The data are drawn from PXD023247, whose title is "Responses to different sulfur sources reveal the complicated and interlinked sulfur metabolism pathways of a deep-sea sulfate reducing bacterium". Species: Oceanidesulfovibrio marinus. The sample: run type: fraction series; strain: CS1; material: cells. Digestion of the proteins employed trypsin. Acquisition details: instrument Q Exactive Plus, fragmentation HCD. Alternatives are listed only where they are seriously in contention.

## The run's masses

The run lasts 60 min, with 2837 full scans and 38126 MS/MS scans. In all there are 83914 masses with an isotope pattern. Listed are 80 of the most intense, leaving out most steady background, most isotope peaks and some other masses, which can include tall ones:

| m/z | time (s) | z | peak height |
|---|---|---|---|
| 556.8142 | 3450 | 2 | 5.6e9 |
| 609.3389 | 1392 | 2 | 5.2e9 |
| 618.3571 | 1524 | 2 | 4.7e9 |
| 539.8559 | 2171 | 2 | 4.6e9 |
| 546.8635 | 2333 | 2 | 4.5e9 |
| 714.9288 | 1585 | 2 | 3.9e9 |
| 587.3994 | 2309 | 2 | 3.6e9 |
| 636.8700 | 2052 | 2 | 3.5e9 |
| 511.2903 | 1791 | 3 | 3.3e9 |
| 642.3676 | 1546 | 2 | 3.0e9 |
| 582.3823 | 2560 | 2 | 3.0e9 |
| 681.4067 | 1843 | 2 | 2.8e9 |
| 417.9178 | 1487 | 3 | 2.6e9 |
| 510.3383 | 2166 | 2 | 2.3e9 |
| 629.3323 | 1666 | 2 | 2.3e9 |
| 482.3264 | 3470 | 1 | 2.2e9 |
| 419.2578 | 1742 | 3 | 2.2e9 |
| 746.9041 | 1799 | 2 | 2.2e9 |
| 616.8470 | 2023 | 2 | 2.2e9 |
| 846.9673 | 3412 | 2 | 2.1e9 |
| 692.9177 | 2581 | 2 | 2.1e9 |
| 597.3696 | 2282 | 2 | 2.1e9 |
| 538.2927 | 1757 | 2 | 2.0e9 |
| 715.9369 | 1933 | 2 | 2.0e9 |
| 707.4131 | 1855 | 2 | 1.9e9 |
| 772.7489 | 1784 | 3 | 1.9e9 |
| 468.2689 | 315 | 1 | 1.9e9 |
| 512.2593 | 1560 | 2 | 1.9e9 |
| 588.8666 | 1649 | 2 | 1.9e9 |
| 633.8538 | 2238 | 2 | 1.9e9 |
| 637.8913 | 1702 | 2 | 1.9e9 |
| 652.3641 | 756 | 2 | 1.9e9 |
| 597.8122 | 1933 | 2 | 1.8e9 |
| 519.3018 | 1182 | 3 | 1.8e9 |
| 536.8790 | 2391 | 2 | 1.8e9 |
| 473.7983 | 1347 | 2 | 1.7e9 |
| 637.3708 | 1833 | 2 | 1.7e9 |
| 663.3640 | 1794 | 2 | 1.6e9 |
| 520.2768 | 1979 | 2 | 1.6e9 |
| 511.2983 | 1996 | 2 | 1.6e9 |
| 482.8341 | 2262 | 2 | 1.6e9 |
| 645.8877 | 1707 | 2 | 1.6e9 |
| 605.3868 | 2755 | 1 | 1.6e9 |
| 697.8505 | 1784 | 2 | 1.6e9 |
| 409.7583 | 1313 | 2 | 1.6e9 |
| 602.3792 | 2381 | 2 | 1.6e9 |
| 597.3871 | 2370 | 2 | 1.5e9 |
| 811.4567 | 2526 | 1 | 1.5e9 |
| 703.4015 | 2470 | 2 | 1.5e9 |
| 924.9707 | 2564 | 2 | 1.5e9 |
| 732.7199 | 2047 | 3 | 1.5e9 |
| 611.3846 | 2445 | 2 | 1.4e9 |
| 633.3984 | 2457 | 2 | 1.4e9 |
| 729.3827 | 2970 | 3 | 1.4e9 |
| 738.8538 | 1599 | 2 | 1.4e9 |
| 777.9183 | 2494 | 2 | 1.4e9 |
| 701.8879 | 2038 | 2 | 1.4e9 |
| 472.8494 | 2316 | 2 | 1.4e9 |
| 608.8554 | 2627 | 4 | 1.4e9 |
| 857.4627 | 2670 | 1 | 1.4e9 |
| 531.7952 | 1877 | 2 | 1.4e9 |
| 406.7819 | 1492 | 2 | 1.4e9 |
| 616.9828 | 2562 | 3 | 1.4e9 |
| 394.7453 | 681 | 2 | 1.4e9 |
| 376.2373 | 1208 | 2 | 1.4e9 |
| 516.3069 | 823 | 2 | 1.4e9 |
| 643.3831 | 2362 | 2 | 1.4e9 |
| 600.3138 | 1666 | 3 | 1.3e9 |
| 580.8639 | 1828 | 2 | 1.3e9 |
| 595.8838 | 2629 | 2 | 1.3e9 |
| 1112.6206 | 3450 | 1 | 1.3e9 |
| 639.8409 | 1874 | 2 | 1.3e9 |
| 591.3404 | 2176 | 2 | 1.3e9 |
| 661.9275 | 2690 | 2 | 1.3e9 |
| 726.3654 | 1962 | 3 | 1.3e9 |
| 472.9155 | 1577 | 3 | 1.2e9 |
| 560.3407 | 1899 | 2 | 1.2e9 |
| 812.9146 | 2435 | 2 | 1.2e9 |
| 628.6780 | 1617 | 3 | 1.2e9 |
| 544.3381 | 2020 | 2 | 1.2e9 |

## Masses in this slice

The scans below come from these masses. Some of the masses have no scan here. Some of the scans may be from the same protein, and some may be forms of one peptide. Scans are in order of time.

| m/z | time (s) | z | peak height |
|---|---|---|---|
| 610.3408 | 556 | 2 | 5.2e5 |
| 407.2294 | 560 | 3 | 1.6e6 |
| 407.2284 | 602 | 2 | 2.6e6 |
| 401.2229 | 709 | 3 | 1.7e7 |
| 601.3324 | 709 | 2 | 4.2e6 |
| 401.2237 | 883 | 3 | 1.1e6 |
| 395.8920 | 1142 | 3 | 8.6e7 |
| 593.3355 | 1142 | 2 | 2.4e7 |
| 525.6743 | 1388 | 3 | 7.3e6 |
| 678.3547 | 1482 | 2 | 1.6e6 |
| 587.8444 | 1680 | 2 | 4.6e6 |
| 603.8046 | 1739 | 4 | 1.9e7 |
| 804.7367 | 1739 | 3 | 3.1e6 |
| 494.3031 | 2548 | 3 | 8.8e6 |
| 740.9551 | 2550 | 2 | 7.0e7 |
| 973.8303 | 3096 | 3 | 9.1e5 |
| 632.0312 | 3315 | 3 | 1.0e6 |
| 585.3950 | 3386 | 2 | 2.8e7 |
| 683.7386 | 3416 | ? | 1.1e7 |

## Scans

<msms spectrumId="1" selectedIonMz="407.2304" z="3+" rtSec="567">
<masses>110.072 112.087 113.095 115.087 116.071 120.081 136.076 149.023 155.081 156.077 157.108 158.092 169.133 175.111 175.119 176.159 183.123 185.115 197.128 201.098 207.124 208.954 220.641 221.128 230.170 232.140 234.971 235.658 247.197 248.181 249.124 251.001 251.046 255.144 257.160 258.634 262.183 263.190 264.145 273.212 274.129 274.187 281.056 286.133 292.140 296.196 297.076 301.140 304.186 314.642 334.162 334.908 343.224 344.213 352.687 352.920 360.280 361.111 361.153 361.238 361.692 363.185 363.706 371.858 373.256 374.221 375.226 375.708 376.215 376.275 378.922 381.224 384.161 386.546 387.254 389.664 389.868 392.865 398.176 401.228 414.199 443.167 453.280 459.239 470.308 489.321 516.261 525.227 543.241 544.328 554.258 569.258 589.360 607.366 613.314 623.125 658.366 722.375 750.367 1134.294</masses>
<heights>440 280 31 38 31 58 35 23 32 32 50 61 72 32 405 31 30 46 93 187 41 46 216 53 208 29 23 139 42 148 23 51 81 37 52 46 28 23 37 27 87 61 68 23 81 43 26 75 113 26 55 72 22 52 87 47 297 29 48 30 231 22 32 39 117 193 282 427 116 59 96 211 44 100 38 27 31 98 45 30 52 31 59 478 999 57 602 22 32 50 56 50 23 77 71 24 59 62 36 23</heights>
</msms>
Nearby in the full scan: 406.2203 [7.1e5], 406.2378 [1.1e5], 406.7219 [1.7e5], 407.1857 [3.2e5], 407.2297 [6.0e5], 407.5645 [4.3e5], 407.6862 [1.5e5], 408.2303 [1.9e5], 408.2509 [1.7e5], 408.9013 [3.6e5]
Potential peptides:
- (tmt)-NN(deam)GPHPVVR, probability 99%
Peak annotations: imm(H) = 110.072, imm(R-NH3) = 112.087, internal-GP = 155.081, y1-H2O = 157.108, y1-NH3 = 158.092, internal-PV-CO = 169.133, y1 = 175.119, internal-PV = 197.128, intact tag = 230.170, y4²⁺ = 235.658, y2-NH3 = 257.160, y2 = 274.187, internal-GPH = 292.140, internal-PVV = 296.196, y5²⁺ = 304.186, b1 = 344.213, y3 = 373.256, y7²⁺ = 381.224, prec-H2O³⁺ = 401.228, y4-NH3 = 453.280, b2 = 459.239, y4 = 470.308, b3 = 516.261, y5 = 607.366, b4 = 613.314, a5 = 722.375, b5 = 750.367

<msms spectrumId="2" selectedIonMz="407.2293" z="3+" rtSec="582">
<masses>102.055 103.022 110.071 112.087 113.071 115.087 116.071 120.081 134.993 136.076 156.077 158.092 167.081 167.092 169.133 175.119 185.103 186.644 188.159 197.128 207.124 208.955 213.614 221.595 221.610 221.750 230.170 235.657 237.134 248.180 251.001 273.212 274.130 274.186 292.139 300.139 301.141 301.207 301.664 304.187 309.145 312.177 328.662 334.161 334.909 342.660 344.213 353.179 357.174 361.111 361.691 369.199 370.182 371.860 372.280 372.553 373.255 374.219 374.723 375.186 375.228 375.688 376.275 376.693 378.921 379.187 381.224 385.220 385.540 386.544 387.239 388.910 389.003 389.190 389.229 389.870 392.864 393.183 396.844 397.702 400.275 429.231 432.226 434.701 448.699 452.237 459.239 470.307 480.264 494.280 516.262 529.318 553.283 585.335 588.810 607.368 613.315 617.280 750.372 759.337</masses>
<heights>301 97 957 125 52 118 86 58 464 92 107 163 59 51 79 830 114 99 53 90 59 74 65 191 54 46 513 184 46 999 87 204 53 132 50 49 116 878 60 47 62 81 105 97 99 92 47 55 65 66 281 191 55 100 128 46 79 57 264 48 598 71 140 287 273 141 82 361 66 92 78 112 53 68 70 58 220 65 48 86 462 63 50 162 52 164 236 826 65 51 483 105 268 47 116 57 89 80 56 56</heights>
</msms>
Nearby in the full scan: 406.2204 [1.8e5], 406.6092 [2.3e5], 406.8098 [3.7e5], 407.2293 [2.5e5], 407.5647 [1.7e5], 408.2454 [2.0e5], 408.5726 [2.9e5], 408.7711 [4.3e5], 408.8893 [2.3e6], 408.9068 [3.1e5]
The same precursor as scan 1 and at about the same time. Shared peaks include scan 1's y1, y2, y3, y4, y4²⁺, y5, y5²⁺ and y7²⁺.
Potential peptides:
- (tmt)-NN(deam)GPHPVVR, probability 98%
Peak annotations: imm(H) = 110.071, imm(R-NH3) = 112.087, y1-NH3 = 158.092, y1 = 175.119, intact tag = 230.170, y4²⁺ = 235.657, y2 = 274.186, internal-GPH = 292.139, y5²⁺ = 304.187, b1 = 344.213, y3 = 373.255, b5²⁺ = 375.688, y7²⁺ = 381.224, internal-GPHP = 389.190, b2 = 459.239, y4 = 470.307, b3 = 516.262, y5 = 607.368, b4 = 613.315, b5 = 750.372

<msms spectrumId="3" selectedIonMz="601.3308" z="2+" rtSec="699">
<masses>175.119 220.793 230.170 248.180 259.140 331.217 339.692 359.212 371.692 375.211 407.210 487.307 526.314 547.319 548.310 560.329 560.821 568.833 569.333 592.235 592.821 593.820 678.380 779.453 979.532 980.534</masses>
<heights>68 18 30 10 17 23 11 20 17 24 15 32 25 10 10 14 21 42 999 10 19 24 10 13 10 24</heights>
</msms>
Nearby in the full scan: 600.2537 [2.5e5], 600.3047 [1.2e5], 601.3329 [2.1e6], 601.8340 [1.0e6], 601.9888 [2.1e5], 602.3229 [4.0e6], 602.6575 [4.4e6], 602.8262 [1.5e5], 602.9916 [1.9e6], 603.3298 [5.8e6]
Potential peptides:
- (tmt)-EM(ox)VHALTR, probability 90%
Peak annotations: y1 = 175.119, intact tag = 230.170, y2-NH3 = 259.140, a1 = 331.217, b1 = 359.212, b4²⁺ = 371.692, b5²⁺ = 407.210, prec-CH4SO²⁺ = 569.333, prec-NH3²⁺ = 592.821, b4-CH4SO = 678.380, y7-CH4SO = 779.453

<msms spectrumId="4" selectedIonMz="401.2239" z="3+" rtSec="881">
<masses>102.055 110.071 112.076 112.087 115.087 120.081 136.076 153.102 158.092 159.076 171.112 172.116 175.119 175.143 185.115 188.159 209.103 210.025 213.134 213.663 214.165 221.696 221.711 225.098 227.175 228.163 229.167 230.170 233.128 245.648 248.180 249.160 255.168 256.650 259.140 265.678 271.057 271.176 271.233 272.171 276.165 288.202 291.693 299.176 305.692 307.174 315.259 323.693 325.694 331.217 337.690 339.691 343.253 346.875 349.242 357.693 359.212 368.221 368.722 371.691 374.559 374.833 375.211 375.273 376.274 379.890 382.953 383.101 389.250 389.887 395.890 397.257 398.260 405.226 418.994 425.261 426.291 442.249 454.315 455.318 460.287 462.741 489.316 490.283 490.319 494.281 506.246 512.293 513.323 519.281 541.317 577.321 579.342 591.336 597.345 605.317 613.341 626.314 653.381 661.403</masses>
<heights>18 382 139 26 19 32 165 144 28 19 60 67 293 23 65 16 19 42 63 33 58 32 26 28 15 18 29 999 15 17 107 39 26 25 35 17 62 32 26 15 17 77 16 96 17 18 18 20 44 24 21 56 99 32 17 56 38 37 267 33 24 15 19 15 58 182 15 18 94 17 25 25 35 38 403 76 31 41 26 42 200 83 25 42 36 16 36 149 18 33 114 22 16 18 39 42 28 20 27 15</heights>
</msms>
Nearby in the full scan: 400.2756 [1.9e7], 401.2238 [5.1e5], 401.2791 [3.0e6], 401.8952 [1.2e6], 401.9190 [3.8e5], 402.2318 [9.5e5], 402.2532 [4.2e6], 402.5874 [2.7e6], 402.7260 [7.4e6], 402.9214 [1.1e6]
The same neutral mass as scan 3, in a different charge state, but 3 min later. Recurring here: that scan's b1, b4²⁺ and y1.
Potential peptides:
- (tmt)-EM(ox)VHALTR, probability 99%
Peak annotations: imm(E) = 102.055, imm(H) = 110.071, imm(R-NH3) = 112.087, y1-NH3 = 158.092, y1 = 175.119, intact tag = 230.170, y2-NH3 = 259.140, y2 = 276.165, y5²⁺ = 299.176, a1 = 331.217, b1 = 359.212, b4²⁺ = 371.691, prec-CH4SO³⁺ = 379.890, y3 = 389.250, b2-CH4SO = 442.249, y4 = 460.287, b2 = 506.246, b3-CH4SO = 541.317, a3 = 577.321, y5 = 597.345, b3 = 605.317
Probably mixed in: (tmt)-LM(ox)TTSHIR, 3+, precursor 401.90. Ions: y2 = 288.202, y3 = 425.261, y4 = 512.293, b3 = 591.336, y5 = 613.341

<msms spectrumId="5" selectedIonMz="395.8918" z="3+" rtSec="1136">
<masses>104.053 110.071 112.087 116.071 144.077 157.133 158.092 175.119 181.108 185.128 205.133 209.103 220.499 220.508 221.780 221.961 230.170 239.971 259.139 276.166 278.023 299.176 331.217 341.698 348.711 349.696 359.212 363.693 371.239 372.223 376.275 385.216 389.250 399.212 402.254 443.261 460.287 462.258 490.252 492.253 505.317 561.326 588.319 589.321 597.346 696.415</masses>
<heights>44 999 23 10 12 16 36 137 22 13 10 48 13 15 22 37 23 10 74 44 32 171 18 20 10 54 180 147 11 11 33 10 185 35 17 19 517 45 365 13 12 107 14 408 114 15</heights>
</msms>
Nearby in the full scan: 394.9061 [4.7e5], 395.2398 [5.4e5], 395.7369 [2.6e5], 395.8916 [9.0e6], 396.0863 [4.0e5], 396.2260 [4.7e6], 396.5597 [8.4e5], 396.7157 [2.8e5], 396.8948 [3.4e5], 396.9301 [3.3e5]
Compared with scan 3, the neutral mass is about 15.99 Da lighter. The peaks in common include that scan's b1 and y1. Moved by the same mass, divided by the ion's charge: scan 3's b4²⁺ to 363.693, b5²⁺ to 399.212.
Potential peptides:
- (tmt)-EMVHALTR, probability 99%
Peak annotations: imm(M) = 104.053, imm(H) = 110.071, imm(R-NH3) = 112.087, internal-AL-CO = 157.133, y1-NH3 = 158.092, y1 = 175.119, internal-HA-CO = 181.108, internal-AL = 185.128, internal-HA = 209.103, intact tag = 230.170, y2-NH3 = 259.139, y2 = 276.166, y5²⁺ = 299.176, a1 = 331.217, y6²⁺ = 348.711, b1 = 359.212, b4²⁺ = 363.693, y3-H2O = 371.239, y3-NH3 = 372.223, y3 = 389.250, b5²⁺ = 399.212, y4-NH3 = 443.261, y4 = 460.287, a2 = 462.258, b2 = 490.252, a3 = 561.326, b3 = 589.321, y5 = 597.346, y6 = 696.415

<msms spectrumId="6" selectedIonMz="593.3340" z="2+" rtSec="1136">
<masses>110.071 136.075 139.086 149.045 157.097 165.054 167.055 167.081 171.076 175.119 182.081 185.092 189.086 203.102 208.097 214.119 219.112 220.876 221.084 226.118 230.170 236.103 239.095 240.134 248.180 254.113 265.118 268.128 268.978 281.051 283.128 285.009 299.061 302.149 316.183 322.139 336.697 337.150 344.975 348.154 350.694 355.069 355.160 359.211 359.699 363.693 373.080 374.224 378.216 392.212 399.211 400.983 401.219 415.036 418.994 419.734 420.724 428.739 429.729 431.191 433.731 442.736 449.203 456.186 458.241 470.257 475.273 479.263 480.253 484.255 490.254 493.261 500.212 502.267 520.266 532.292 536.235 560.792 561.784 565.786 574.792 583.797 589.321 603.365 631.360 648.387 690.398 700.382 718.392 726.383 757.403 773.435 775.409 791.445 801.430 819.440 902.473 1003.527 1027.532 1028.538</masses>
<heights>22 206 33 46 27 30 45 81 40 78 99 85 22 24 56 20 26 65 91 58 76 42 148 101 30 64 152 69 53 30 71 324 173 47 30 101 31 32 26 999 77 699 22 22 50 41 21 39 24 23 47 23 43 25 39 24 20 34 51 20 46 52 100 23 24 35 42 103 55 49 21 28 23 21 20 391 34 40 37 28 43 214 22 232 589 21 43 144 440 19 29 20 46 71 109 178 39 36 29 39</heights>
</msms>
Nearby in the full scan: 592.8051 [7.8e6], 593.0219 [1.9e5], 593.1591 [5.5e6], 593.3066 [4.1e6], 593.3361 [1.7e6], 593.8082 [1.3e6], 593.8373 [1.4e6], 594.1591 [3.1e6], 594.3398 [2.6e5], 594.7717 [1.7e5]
The same neutral mass as scan 5, in a different charge state and at about the same time. Recurring here: that scan's b1, b2, b3, b4²⁺, b5²⁺ and y1.
Potential peptides:
- (tmt)-EMVHALTR, probability 90%
Peak annotations: imm(H) = 110.071, y1 = 175.119, intact tag = 230.170, b1 = 359.211, b4²⁺ = 363.693, b5²⁺ = 399.211, b2 = 490.254, b3 = 589.321, b4 = 726.383

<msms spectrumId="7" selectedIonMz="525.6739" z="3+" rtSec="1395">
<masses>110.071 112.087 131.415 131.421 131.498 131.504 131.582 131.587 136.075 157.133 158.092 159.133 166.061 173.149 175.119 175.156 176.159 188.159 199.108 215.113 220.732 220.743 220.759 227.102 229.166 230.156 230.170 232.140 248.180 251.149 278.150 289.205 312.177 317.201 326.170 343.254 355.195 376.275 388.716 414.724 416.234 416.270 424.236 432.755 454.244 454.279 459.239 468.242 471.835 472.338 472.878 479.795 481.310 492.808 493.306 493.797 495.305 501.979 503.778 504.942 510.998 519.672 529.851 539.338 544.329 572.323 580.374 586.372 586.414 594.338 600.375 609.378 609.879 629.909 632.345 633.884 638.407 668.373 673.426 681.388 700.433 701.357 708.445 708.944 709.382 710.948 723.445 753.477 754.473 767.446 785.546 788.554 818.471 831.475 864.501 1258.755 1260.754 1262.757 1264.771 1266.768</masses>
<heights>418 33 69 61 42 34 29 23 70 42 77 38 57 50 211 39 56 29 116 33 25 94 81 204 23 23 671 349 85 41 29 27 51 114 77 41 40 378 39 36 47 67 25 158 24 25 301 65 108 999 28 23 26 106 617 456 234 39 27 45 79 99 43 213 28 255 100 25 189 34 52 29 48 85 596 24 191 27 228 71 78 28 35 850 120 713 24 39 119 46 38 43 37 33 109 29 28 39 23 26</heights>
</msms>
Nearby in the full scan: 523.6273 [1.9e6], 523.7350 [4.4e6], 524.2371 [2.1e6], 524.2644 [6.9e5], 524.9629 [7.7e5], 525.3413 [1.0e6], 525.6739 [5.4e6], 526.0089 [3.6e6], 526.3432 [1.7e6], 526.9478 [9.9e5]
Potential peptides:
- (tmt)-SVTDK(tmt)PIK(tmt), probability 99%
Peak annotations: intact tag = 230.170, a1 = 289.205, b1 = 317.201, y1 = 376.275, b2 = 416.270, y4²⁺ = 472.338, b5²⁺ = 495.305, prec-H2O³⁺ = 519.672, y5²⁺ = 529.851, y6²⁺ = 580.374, y3 = 586.414, b7²⁺ = 600.375, y7²⁺ = 629.909, b4 = 632.345
Probably mixed in: (tmt)-NDIHPEVYK(tmt), 3+, precursor 524.96. Ions: b2 = 459.239, y2 = 539.338, b3 = 572.323, y3 = 638.407, b4 = 709.382, y4 = 767.446, y5 = 864.501

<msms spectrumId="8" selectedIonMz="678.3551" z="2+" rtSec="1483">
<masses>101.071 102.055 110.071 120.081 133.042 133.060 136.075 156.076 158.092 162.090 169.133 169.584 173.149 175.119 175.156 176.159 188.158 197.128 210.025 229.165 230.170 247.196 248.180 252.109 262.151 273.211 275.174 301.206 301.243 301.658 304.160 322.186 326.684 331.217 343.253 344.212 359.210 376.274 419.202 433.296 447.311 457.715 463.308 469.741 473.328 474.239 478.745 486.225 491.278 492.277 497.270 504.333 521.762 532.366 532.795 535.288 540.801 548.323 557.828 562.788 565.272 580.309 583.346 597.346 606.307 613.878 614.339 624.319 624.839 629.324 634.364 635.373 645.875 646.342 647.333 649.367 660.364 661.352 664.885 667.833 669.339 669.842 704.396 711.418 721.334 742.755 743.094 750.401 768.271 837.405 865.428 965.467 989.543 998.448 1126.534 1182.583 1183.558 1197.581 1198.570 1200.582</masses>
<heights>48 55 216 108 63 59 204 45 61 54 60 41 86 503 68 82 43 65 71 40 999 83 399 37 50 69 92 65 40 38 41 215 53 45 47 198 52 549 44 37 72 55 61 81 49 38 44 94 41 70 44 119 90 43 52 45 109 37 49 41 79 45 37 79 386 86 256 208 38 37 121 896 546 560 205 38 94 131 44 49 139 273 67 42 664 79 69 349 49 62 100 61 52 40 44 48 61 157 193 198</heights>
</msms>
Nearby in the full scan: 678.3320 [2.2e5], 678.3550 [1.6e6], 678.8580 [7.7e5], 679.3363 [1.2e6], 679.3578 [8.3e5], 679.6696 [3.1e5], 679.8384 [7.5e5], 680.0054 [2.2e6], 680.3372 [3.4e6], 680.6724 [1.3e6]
Potential peptides:
- (tmt)-NFDN(deam)MQK(tmt), probability 99%
Peak annotations: imm(Q) = 101.071, imm(F) = 120.081, intact tag = 230.170, b1 = 344.212, y1 = 376.274, b2 = 491.278, y2 = 504.333, b3 = 606.307, y3 = 635.373, prec-NH3²⁺ = 669.842, b4 = 721.334, y4 = 750.401, y5 = 865.428

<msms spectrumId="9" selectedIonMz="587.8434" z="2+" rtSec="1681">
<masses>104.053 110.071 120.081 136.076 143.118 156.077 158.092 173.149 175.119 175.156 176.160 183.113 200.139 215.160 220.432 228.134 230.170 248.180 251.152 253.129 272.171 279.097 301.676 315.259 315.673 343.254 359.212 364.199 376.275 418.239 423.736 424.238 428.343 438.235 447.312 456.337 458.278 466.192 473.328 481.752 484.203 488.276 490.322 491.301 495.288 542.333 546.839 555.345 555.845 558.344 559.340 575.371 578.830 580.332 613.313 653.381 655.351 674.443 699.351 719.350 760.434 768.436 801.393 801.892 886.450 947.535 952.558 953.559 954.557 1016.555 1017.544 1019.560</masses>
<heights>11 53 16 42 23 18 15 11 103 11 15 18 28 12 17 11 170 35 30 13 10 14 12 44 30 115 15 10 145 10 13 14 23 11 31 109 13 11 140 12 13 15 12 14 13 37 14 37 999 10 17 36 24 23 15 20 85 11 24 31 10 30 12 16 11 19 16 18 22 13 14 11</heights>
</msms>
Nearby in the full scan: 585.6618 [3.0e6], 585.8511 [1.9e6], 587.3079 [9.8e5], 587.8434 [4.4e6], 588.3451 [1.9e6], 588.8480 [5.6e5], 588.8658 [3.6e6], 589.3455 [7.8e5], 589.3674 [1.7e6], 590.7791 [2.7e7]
Potential peptides:
- (tmt)-LIPGM(ox)GSVR, probability 40%
- something else, probability 60%
Peak annotations: imm(M) = 104.053, y1-NH3 = 158.092, y1 = 175.119, intact tag = 230.170, a1 = 315.259, b1 = 343.254, y4 = 418.239, a2 = 428.343, b2 = 456.337, prec-CH4SO²⁺ = 555.845, y7-CH4SO = 655.351, y7 = 719.350, y8-CH4SO = 768.436

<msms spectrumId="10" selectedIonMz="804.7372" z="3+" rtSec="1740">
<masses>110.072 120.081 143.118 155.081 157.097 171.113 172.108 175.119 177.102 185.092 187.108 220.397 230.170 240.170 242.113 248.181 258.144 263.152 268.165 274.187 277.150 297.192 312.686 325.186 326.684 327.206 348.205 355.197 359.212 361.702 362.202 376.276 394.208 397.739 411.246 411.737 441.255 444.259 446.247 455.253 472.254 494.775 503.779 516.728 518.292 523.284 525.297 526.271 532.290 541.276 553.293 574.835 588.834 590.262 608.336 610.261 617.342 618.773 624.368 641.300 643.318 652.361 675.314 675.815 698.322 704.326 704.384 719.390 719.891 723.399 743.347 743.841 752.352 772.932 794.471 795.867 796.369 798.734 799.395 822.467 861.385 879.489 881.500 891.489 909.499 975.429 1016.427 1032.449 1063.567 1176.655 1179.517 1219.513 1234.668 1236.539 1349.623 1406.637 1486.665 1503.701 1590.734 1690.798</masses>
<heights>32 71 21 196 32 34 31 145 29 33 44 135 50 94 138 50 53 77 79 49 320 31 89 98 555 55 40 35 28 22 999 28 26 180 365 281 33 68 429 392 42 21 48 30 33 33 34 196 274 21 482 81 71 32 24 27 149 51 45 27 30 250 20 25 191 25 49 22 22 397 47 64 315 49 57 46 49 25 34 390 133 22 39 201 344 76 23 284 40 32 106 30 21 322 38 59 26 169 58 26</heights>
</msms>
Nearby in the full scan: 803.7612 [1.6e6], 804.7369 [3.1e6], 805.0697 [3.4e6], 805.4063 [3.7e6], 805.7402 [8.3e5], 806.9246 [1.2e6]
Potential peptides:
- (tmt)-EGHVAVSPGLGFGNYGDDHVR, probability 99%
Peak annotations: imm(H) = 110.072, imm(F) = 120.081, internal-VA-CO = 143.118, internal-PG = 155.081, internal-SP-CO = 157.097, internal-VA = 171.113, y1 = 175.119, internal-SP = 185.092, internal-VS = 187.108, intact tag = 230.170, internal-SPG = 242.113, internal-AVS = 258.144, internal-PGL = 268.165, y2 = 274.187, b3²⁺ = 277.150, internal-PGLG = 325.186, b4²⁺ = 326.684, internal-AVSP = 355.197, b1 = 359.212, b5²⁺ = 362.202, y3 = 411.246, b6²⁺ = 411.737, b7-H2O²⁺ = 446.247, b7²⁺ = 455.253, internal-PGLGF = 472.254, b8-H2O²⁺ = 494.775, b8²⁺ = 503.779, y9²⁺ = 516.728, b9-H2O²⁺ = 523.284, a3 = 525.297, y4 = 526.271, b9²⁺ = 532.290, b3 = 553.293, b10²⁺ = 588.834, y10²⁺ = 590.262, b11-H2O²⁺ = 608.336, y11-NH3²⁺ = 610.261, b11²⁺ = 617.342, y11²⁺ = 618.773, a4 = 624.368, y5 = 641.300, b4 = 652.361, y12²⁺ = 675.314, y12²⁺ isotope = 675.815, y6 = 698.322, b13²⁺ = 719.390, b13²⁺ isotope = 719.891, b5 = 723.399, y14-H2O²⁺ = 743.347, y14-NH3²⁺ = 743.841, y14²⁺ = 752.352, a6 = 794.471, y15²⁺ = 795.867, y15²⁺ isotope = 796.369, prec-H2O³⁺ = 798.734, b6 = 822.467, y7 = 861.385, a7 = 881.500, b7-H2O = 891.489, b7 = 909.499, y8 = 975.429, y9 = 1032.449, b9 = 1063.567, b10 = 1176.655, y10 = 1179.517, y11-NH3 = 1219.513, y11 = 1236.539, y12 = 1349.623, y13 = 1406.637, y14-NH3 = 1486.665, y14 = 1503.701, y15 = 1590.734

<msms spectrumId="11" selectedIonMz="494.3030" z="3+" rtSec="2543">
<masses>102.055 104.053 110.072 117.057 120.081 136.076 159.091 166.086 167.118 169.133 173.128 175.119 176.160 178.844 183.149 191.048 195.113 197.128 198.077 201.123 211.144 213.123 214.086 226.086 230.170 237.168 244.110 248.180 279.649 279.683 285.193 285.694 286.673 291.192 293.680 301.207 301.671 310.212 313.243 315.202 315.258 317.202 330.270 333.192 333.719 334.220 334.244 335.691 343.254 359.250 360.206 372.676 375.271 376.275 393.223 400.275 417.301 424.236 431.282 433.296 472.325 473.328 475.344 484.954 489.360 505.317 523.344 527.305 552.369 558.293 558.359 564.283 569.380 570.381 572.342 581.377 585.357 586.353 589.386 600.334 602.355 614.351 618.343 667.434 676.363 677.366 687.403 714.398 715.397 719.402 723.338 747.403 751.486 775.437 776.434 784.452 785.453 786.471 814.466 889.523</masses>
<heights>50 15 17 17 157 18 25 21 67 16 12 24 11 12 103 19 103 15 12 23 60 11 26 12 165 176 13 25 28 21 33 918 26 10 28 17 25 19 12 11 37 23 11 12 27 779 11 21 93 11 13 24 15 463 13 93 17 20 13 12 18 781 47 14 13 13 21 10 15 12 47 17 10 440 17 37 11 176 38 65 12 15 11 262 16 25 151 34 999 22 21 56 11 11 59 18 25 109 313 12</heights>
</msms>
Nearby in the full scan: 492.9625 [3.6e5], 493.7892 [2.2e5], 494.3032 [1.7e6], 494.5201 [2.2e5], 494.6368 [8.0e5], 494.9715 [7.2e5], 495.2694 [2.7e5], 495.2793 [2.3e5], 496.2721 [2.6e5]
Potential peptides:
- (tmt)-IGWEVPPPK(tmt), probability 99%
Peak annotations: imm(E) = 102.055, imm(W) = 159.091, internal-PP-CO = 167.118, internal-VP-CO = 169.133, internal-PP = 195.113, internal-VP = 197.128, intact tag = 230.170, y2²⁺ = 237.168, internal-GW = 244.110, y3²⁺ = 285.694, a1 = 315.258, y4²⁺ = 334.220, b1 = 343.254, y1-NH3 = 359.250, y1 = 376.275, b2 = 400.275, y2 = 473.328, y3-H2O = 552.369, a3 = 558.359, y3 = 570.381, b3 = 586.353, y4 = 667.434, a4 = 687.403, b4 = 715.397, a5 = 786.471, b5 = 814.466

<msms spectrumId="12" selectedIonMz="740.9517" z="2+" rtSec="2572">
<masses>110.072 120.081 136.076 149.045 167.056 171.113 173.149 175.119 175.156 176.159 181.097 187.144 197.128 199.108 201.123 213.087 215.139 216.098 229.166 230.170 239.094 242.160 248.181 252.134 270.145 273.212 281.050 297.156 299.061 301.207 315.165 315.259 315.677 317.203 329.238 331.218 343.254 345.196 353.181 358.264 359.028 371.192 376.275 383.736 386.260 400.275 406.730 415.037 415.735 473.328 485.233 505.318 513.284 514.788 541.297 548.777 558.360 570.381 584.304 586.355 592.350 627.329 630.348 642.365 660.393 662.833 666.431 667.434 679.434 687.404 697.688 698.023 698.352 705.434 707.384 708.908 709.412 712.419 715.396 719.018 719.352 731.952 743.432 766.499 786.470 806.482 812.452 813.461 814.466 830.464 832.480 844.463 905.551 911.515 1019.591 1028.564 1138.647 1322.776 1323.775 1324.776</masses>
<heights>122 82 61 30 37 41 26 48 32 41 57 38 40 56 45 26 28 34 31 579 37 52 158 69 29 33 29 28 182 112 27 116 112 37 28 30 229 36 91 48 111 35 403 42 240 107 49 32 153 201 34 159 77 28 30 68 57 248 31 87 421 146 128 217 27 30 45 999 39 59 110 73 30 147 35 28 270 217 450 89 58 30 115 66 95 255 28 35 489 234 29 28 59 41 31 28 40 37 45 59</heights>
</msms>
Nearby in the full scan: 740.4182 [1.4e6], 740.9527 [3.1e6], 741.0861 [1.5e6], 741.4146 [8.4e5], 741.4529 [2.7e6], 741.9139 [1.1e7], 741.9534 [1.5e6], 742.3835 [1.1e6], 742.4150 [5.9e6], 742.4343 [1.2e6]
The same neutral mass as scan 11, at another charge and at about the same time. Recurring here: that scan's b2, b3, b4, b5, y1, y2, y3 and y4.
Potential peptides:
- (tmt)-IGWEVPPPK(tmt), probability 99%
Peak annotations: intact tag = 230.170, a1 = 315.259, b1 = 343.254, y1-H2O = 358.264, y1 = 376.275, b2 = 400.275, y2 = 473.328, a3 = 558.360, y3 = 570.381, b3 = 586.355, y4 = 667.434, a4 = 687.404, b4 = 715.396, y5 = 766.499, a5 = 786.470, b5 = 814.466, b6 = 911.515, y8 = 1138.647
Probably mixed in: (tmt)-GVPM(ox)ISPTATNVTISEK(tmt), 3+, precursor 740.42. Ions: b2 = 386.260, y2 = 505.318, y3 = 592.350, b4 = 630.348, y4 = 705.434, b5 = 743.432, y5 = 806.482, b6 = 830.464, y6 = 905.551, y7 = 1019.591, b8 = 1028.564

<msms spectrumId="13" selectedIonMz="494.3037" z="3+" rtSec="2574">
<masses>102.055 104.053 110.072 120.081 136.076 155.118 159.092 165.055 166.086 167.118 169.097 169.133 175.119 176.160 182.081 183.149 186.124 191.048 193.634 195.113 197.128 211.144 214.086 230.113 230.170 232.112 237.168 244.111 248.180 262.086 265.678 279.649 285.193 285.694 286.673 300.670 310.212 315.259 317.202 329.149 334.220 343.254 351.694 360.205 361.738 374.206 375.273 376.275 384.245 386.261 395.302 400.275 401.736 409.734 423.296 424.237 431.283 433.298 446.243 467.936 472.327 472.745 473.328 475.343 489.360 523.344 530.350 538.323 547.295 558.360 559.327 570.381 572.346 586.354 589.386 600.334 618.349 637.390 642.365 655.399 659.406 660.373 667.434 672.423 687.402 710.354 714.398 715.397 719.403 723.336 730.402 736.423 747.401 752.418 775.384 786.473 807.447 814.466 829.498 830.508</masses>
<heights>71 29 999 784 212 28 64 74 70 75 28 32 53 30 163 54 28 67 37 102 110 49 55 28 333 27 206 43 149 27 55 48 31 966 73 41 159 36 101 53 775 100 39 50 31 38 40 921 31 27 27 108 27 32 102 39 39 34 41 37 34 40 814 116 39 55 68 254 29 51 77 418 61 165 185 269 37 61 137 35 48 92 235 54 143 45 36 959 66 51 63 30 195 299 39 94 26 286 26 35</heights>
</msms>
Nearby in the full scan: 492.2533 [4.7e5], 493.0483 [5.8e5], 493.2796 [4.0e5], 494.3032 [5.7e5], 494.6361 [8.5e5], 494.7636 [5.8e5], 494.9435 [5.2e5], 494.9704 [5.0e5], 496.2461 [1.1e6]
The same neutral mass as scan 12, at another charge and at about the same time. The peaks in common include that scan's b2, b3, b4, b5, y1, y2, y3 and y4.
Potential peptides:
- (tmt)-IGWEVPPPK(tmt), probability 99%
Peak annotations: imm(E) = 102.055, imm(W) = 159.092, internal-PP-CO = 167.118, internal-VP-CO = 169.133, internal-PP = 195.113, internal-VP = 197.128, intact tag = 230.170, y2²⁺ = 237.168, y3²⁺ = 285.694, a1 = 315.259, y4²⁺ = 334.220, b1 = 343.254, y1 = 376.275, b2 = 400.275, y2 = 473.328, a3 = 558.360, y3 = 570.381, b3 = 586.354, y4 = 667.434, a4 = 687.402, b4 = 715.397, a5 = 786.473, b5 = 814.466
Probably mixed in: (tmt)-SPWFM(ox)NVK(tmt), 3+, precursor 494.94. Ions: y2 = 475.343, y3 = 589.386, b3 = 600.334, y4 = 736.423, b4 = 747.401

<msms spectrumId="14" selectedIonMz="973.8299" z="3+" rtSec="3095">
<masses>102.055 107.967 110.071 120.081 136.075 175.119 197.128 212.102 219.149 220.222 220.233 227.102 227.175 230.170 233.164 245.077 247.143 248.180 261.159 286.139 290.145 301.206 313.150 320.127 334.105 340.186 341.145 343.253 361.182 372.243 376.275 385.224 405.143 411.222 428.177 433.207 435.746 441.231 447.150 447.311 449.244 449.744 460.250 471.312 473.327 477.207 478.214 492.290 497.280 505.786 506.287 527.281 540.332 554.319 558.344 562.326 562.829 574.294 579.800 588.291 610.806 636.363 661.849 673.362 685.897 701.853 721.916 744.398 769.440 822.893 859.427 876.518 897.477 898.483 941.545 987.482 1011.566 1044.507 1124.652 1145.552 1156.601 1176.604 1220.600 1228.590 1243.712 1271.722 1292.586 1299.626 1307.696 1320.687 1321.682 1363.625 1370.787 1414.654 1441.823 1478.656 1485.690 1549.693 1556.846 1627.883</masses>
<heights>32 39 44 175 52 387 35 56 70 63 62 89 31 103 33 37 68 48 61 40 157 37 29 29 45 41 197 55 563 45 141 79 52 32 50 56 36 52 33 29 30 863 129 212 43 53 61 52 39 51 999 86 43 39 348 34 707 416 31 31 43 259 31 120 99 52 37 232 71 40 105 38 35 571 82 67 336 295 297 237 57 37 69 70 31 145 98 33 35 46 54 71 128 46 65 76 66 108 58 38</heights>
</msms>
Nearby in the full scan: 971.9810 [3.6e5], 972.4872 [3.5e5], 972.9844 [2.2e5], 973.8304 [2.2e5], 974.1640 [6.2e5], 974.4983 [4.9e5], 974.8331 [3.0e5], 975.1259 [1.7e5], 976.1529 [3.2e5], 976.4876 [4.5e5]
Potential peptides:
- (tmt)-AAVSPNEILFVADAM(ox)TGQDAVNVADR, probability 99%
Peak annotations: imm(E) = 102.055, imm(F) = 120.081, y1 = 175.119, internal-PN = 212.102, internal-FV-CO = 219.149, internal-IL = 227.175, intact tag = 230.170, internal-LF-CO = 233.164, internal-FV = 247.143, internal-LF = 261.159, internal-VAD = 286.139, y2 = 290.145, b1 = 301.206, internal-AM(ox)T = 320.127, internal-DAM(ox) = 334.105, internal-PNE = 341.145, y3 = 361.182, b2 = 372.243, internal-ADAM(ox) = 405.143, internal-SPNE = 428.177, internal-FVAD = 433.207, y4 = 460.250, b3 = 471.312, b4-H2O = 540.332, b4 = 558.344, y5 = 574.294, y6 = 673.362, y7 = 744.398, b6 = 769.440, y8 = 859.427, b7 = 898.483, y9 = 987.482, b8 = 1011.566, y10 = 1044.507, b9 = 1124.652, y11 = 1145.552, y12-CH4SO = 1228.590, b10 = 1271.722, y12 = 1292.586, y13-CH4SO = 1299.626, y13 = 1363.625, b11 = 1370.787, y14-CH4SO = 1414.654, b12 = 1441.823, y14 = 1478.656, y15-CH4SO = 1485.690, y15 = 1549.693, b13 = 1556.846, b14 = 1627.883

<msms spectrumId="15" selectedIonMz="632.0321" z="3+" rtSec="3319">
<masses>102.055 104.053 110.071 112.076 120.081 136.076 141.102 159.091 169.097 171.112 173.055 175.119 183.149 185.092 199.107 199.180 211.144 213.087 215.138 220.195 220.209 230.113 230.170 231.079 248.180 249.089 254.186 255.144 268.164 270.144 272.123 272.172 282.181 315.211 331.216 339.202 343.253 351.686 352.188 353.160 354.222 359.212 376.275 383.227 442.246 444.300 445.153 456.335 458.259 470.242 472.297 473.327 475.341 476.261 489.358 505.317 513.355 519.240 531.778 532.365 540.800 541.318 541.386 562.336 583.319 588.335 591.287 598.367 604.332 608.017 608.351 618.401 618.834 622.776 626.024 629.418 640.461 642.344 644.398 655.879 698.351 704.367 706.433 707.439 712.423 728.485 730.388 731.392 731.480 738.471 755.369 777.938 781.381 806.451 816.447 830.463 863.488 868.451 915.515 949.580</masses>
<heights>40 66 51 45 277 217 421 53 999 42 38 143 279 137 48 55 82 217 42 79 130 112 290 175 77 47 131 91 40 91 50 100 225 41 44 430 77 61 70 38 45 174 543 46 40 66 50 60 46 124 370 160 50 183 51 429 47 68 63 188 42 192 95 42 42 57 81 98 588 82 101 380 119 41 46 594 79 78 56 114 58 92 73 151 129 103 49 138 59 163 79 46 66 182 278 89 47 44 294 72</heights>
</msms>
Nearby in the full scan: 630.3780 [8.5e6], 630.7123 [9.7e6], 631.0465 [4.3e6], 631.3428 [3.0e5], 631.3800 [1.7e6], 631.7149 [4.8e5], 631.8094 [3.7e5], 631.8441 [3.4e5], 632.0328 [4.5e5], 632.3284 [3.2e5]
Potential peptides:
- (tmt)-ILGMGDVM(ox)TLIEK(tmt), probability 99%
Peak annotations: imm(E) = 102.055, imm(M) = 104.053, intact tag = 230.170, b1 = 343.253, y1 = 376.275, b2 = 456.335, y2 = 505.317, b3 = 513.355, y8-H2O²⁺ = 588.335, y3 = 618.401, prec-H2O³⁺ = 626.024, b4 = 644.398, y4 = 731.480, b6 = 816.447, b7 = 915.515

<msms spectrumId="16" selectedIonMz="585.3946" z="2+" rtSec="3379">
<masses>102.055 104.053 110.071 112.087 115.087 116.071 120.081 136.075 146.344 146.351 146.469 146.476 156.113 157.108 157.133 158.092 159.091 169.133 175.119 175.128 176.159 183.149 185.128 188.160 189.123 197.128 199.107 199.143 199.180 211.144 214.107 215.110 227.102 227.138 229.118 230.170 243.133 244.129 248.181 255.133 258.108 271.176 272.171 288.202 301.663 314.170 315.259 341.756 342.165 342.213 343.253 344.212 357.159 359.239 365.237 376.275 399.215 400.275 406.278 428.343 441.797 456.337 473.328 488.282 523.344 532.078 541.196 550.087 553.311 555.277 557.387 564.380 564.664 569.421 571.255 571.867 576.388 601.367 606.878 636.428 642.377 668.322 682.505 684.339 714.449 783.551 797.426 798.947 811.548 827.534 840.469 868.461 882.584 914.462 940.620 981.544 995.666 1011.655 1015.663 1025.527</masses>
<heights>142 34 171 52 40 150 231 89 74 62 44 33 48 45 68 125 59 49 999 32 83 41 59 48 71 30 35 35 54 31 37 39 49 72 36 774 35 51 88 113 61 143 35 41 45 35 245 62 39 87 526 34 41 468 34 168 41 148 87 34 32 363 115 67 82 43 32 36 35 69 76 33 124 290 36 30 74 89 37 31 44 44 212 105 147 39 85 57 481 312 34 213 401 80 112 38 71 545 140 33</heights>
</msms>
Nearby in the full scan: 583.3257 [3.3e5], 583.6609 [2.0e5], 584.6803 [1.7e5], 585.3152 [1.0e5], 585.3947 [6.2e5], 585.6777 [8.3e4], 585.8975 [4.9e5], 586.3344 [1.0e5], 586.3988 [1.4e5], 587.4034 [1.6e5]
Potential peptides:
- (tmt)-LLLLEAIR, probability 99%
Peak annotations: imm(E) = 102.055, imm(R-NH3) = 112.087, y1-H2O = 157.108, internal-AI-CO = 157.133, y1-NH3 = 158.092, y1 = 175.119, internal-AI = 185.128, intact tag = 230.170, internal-LE = 243.133, y2-NH3 = 271.176, y2 = 288.202, internal-LEA = 314.170, a1 = 315.259, y3-NH3 = 342.213, b1 = 343.253, y3 = 359.239, a2 = 428.343, b2 = 456.337, y4 = 488.282, b3 = 569.421, prec-H2O²⁺ = 576.388, y5 = 601.367, b4 = 682.505, y6 = 714.449, a5 = 783.551, b5 = 811.548, y7 = 827.534, b6 = 882.584, b7 = 995.666

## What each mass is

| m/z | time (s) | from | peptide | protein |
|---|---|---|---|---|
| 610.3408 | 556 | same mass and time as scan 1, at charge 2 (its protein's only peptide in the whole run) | (tmt)-NN(deam)GPHPVVR | LysR family transcriptional regulator (A0ABX6NKS6) (rests on one peptide) |
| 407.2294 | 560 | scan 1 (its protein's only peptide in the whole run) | (tmt)-NN(deam)GPHPVVR | LysR family transcriptional regulator (A0ABX6NKS6) (rests on one peptide) |
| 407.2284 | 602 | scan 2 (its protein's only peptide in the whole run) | (tmt)-NN(deam)GPHPVVR | LysR family transcriptional regulator (A0ABX6NKS6) (rests on one peptide) |
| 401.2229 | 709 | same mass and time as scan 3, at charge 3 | (tmt)-EM(ox)VHALTR | Aminotransferase (A0A6P1ZKY0) |
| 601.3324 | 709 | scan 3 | (tmt)-EM(ox)VHALTR | Aminotransferase (A0A6P1ZKY0) |
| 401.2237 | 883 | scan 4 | (tmt)-EM(ox)VHALTR | Aminotransferase (A0A6P1ZKY0) |
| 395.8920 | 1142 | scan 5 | (tmt)-EMVHALTR | Aminotransferase (A0A6P1ZKY0) |
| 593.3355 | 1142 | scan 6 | (tmt)-EMVHALTR | Aminotransferase (A0A6P1ZKY0) |
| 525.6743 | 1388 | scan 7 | (tmt)-SVTDK(tmt)PIK(tmt) | ffh |
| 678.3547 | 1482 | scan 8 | (tmt)-NFDN(deam)MQK(tmt) | ffh |
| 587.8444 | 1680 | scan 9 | (tmt)-LIPGM(ox)GSVR (only a guess) | ffh, if the peptide is right |
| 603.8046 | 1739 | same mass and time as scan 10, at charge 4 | (tmt)-EGHVAVSPGLGFGNYGDDHVR | Aminotransferase (A0A6P1ZKY0) |
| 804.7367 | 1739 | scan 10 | (tmt)-EGHVAVSPGLGFGNYGDDHVR | Aminotransferase (A0A6P1ZKY0) |
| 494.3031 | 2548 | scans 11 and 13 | (tmt)-IGWEVPPPK(tmt) | Aminotransferase (A0A6P1ZKY0) |
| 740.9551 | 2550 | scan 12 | (tmt)-IGWEVPPPK(tmt) | Aminotransferase (A0A6P1ZKY0) |
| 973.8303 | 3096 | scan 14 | (tmt)-AAVSPNEILFVADAM(ox)TGQDAVNVADR | ffh |
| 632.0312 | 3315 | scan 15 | (tmt)-ILGMGDVM(ox)TLIEK(tmt) | ffh |
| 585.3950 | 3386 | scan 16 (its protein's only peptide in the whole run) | (tmt)-LLLLEAIR | LysR family transcriptional regulator (A0ABX6NKS6) (rests on one peptide) |
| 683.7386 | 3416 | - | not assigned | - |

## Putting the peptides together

- Scans 1, 2 and 16: 2 peptides of LysR family transcriptional regulator (E8L03_15795, A0ABX6NKS6). These scans cover residues 16-24 and 42-49 of its 133 residues.
- Scans 3, 4, 5, 6, 10, 11, 12 and 13: 3 peptides of Aminotransferase (DQK91_00465, A0A6P1ZKY0). These scans cover residues 257-264, 313-321 and 349-369 of its 398 residues.
- Scans 7, 8, 14 and 15: 4 peptides of Signal recognition particle protein (ffh, A0A6P1ZKA0). These scans cover residues 210-235, 264-271, 294-306 and 419-425 of its 506 residues. Scan 9 may belong here too.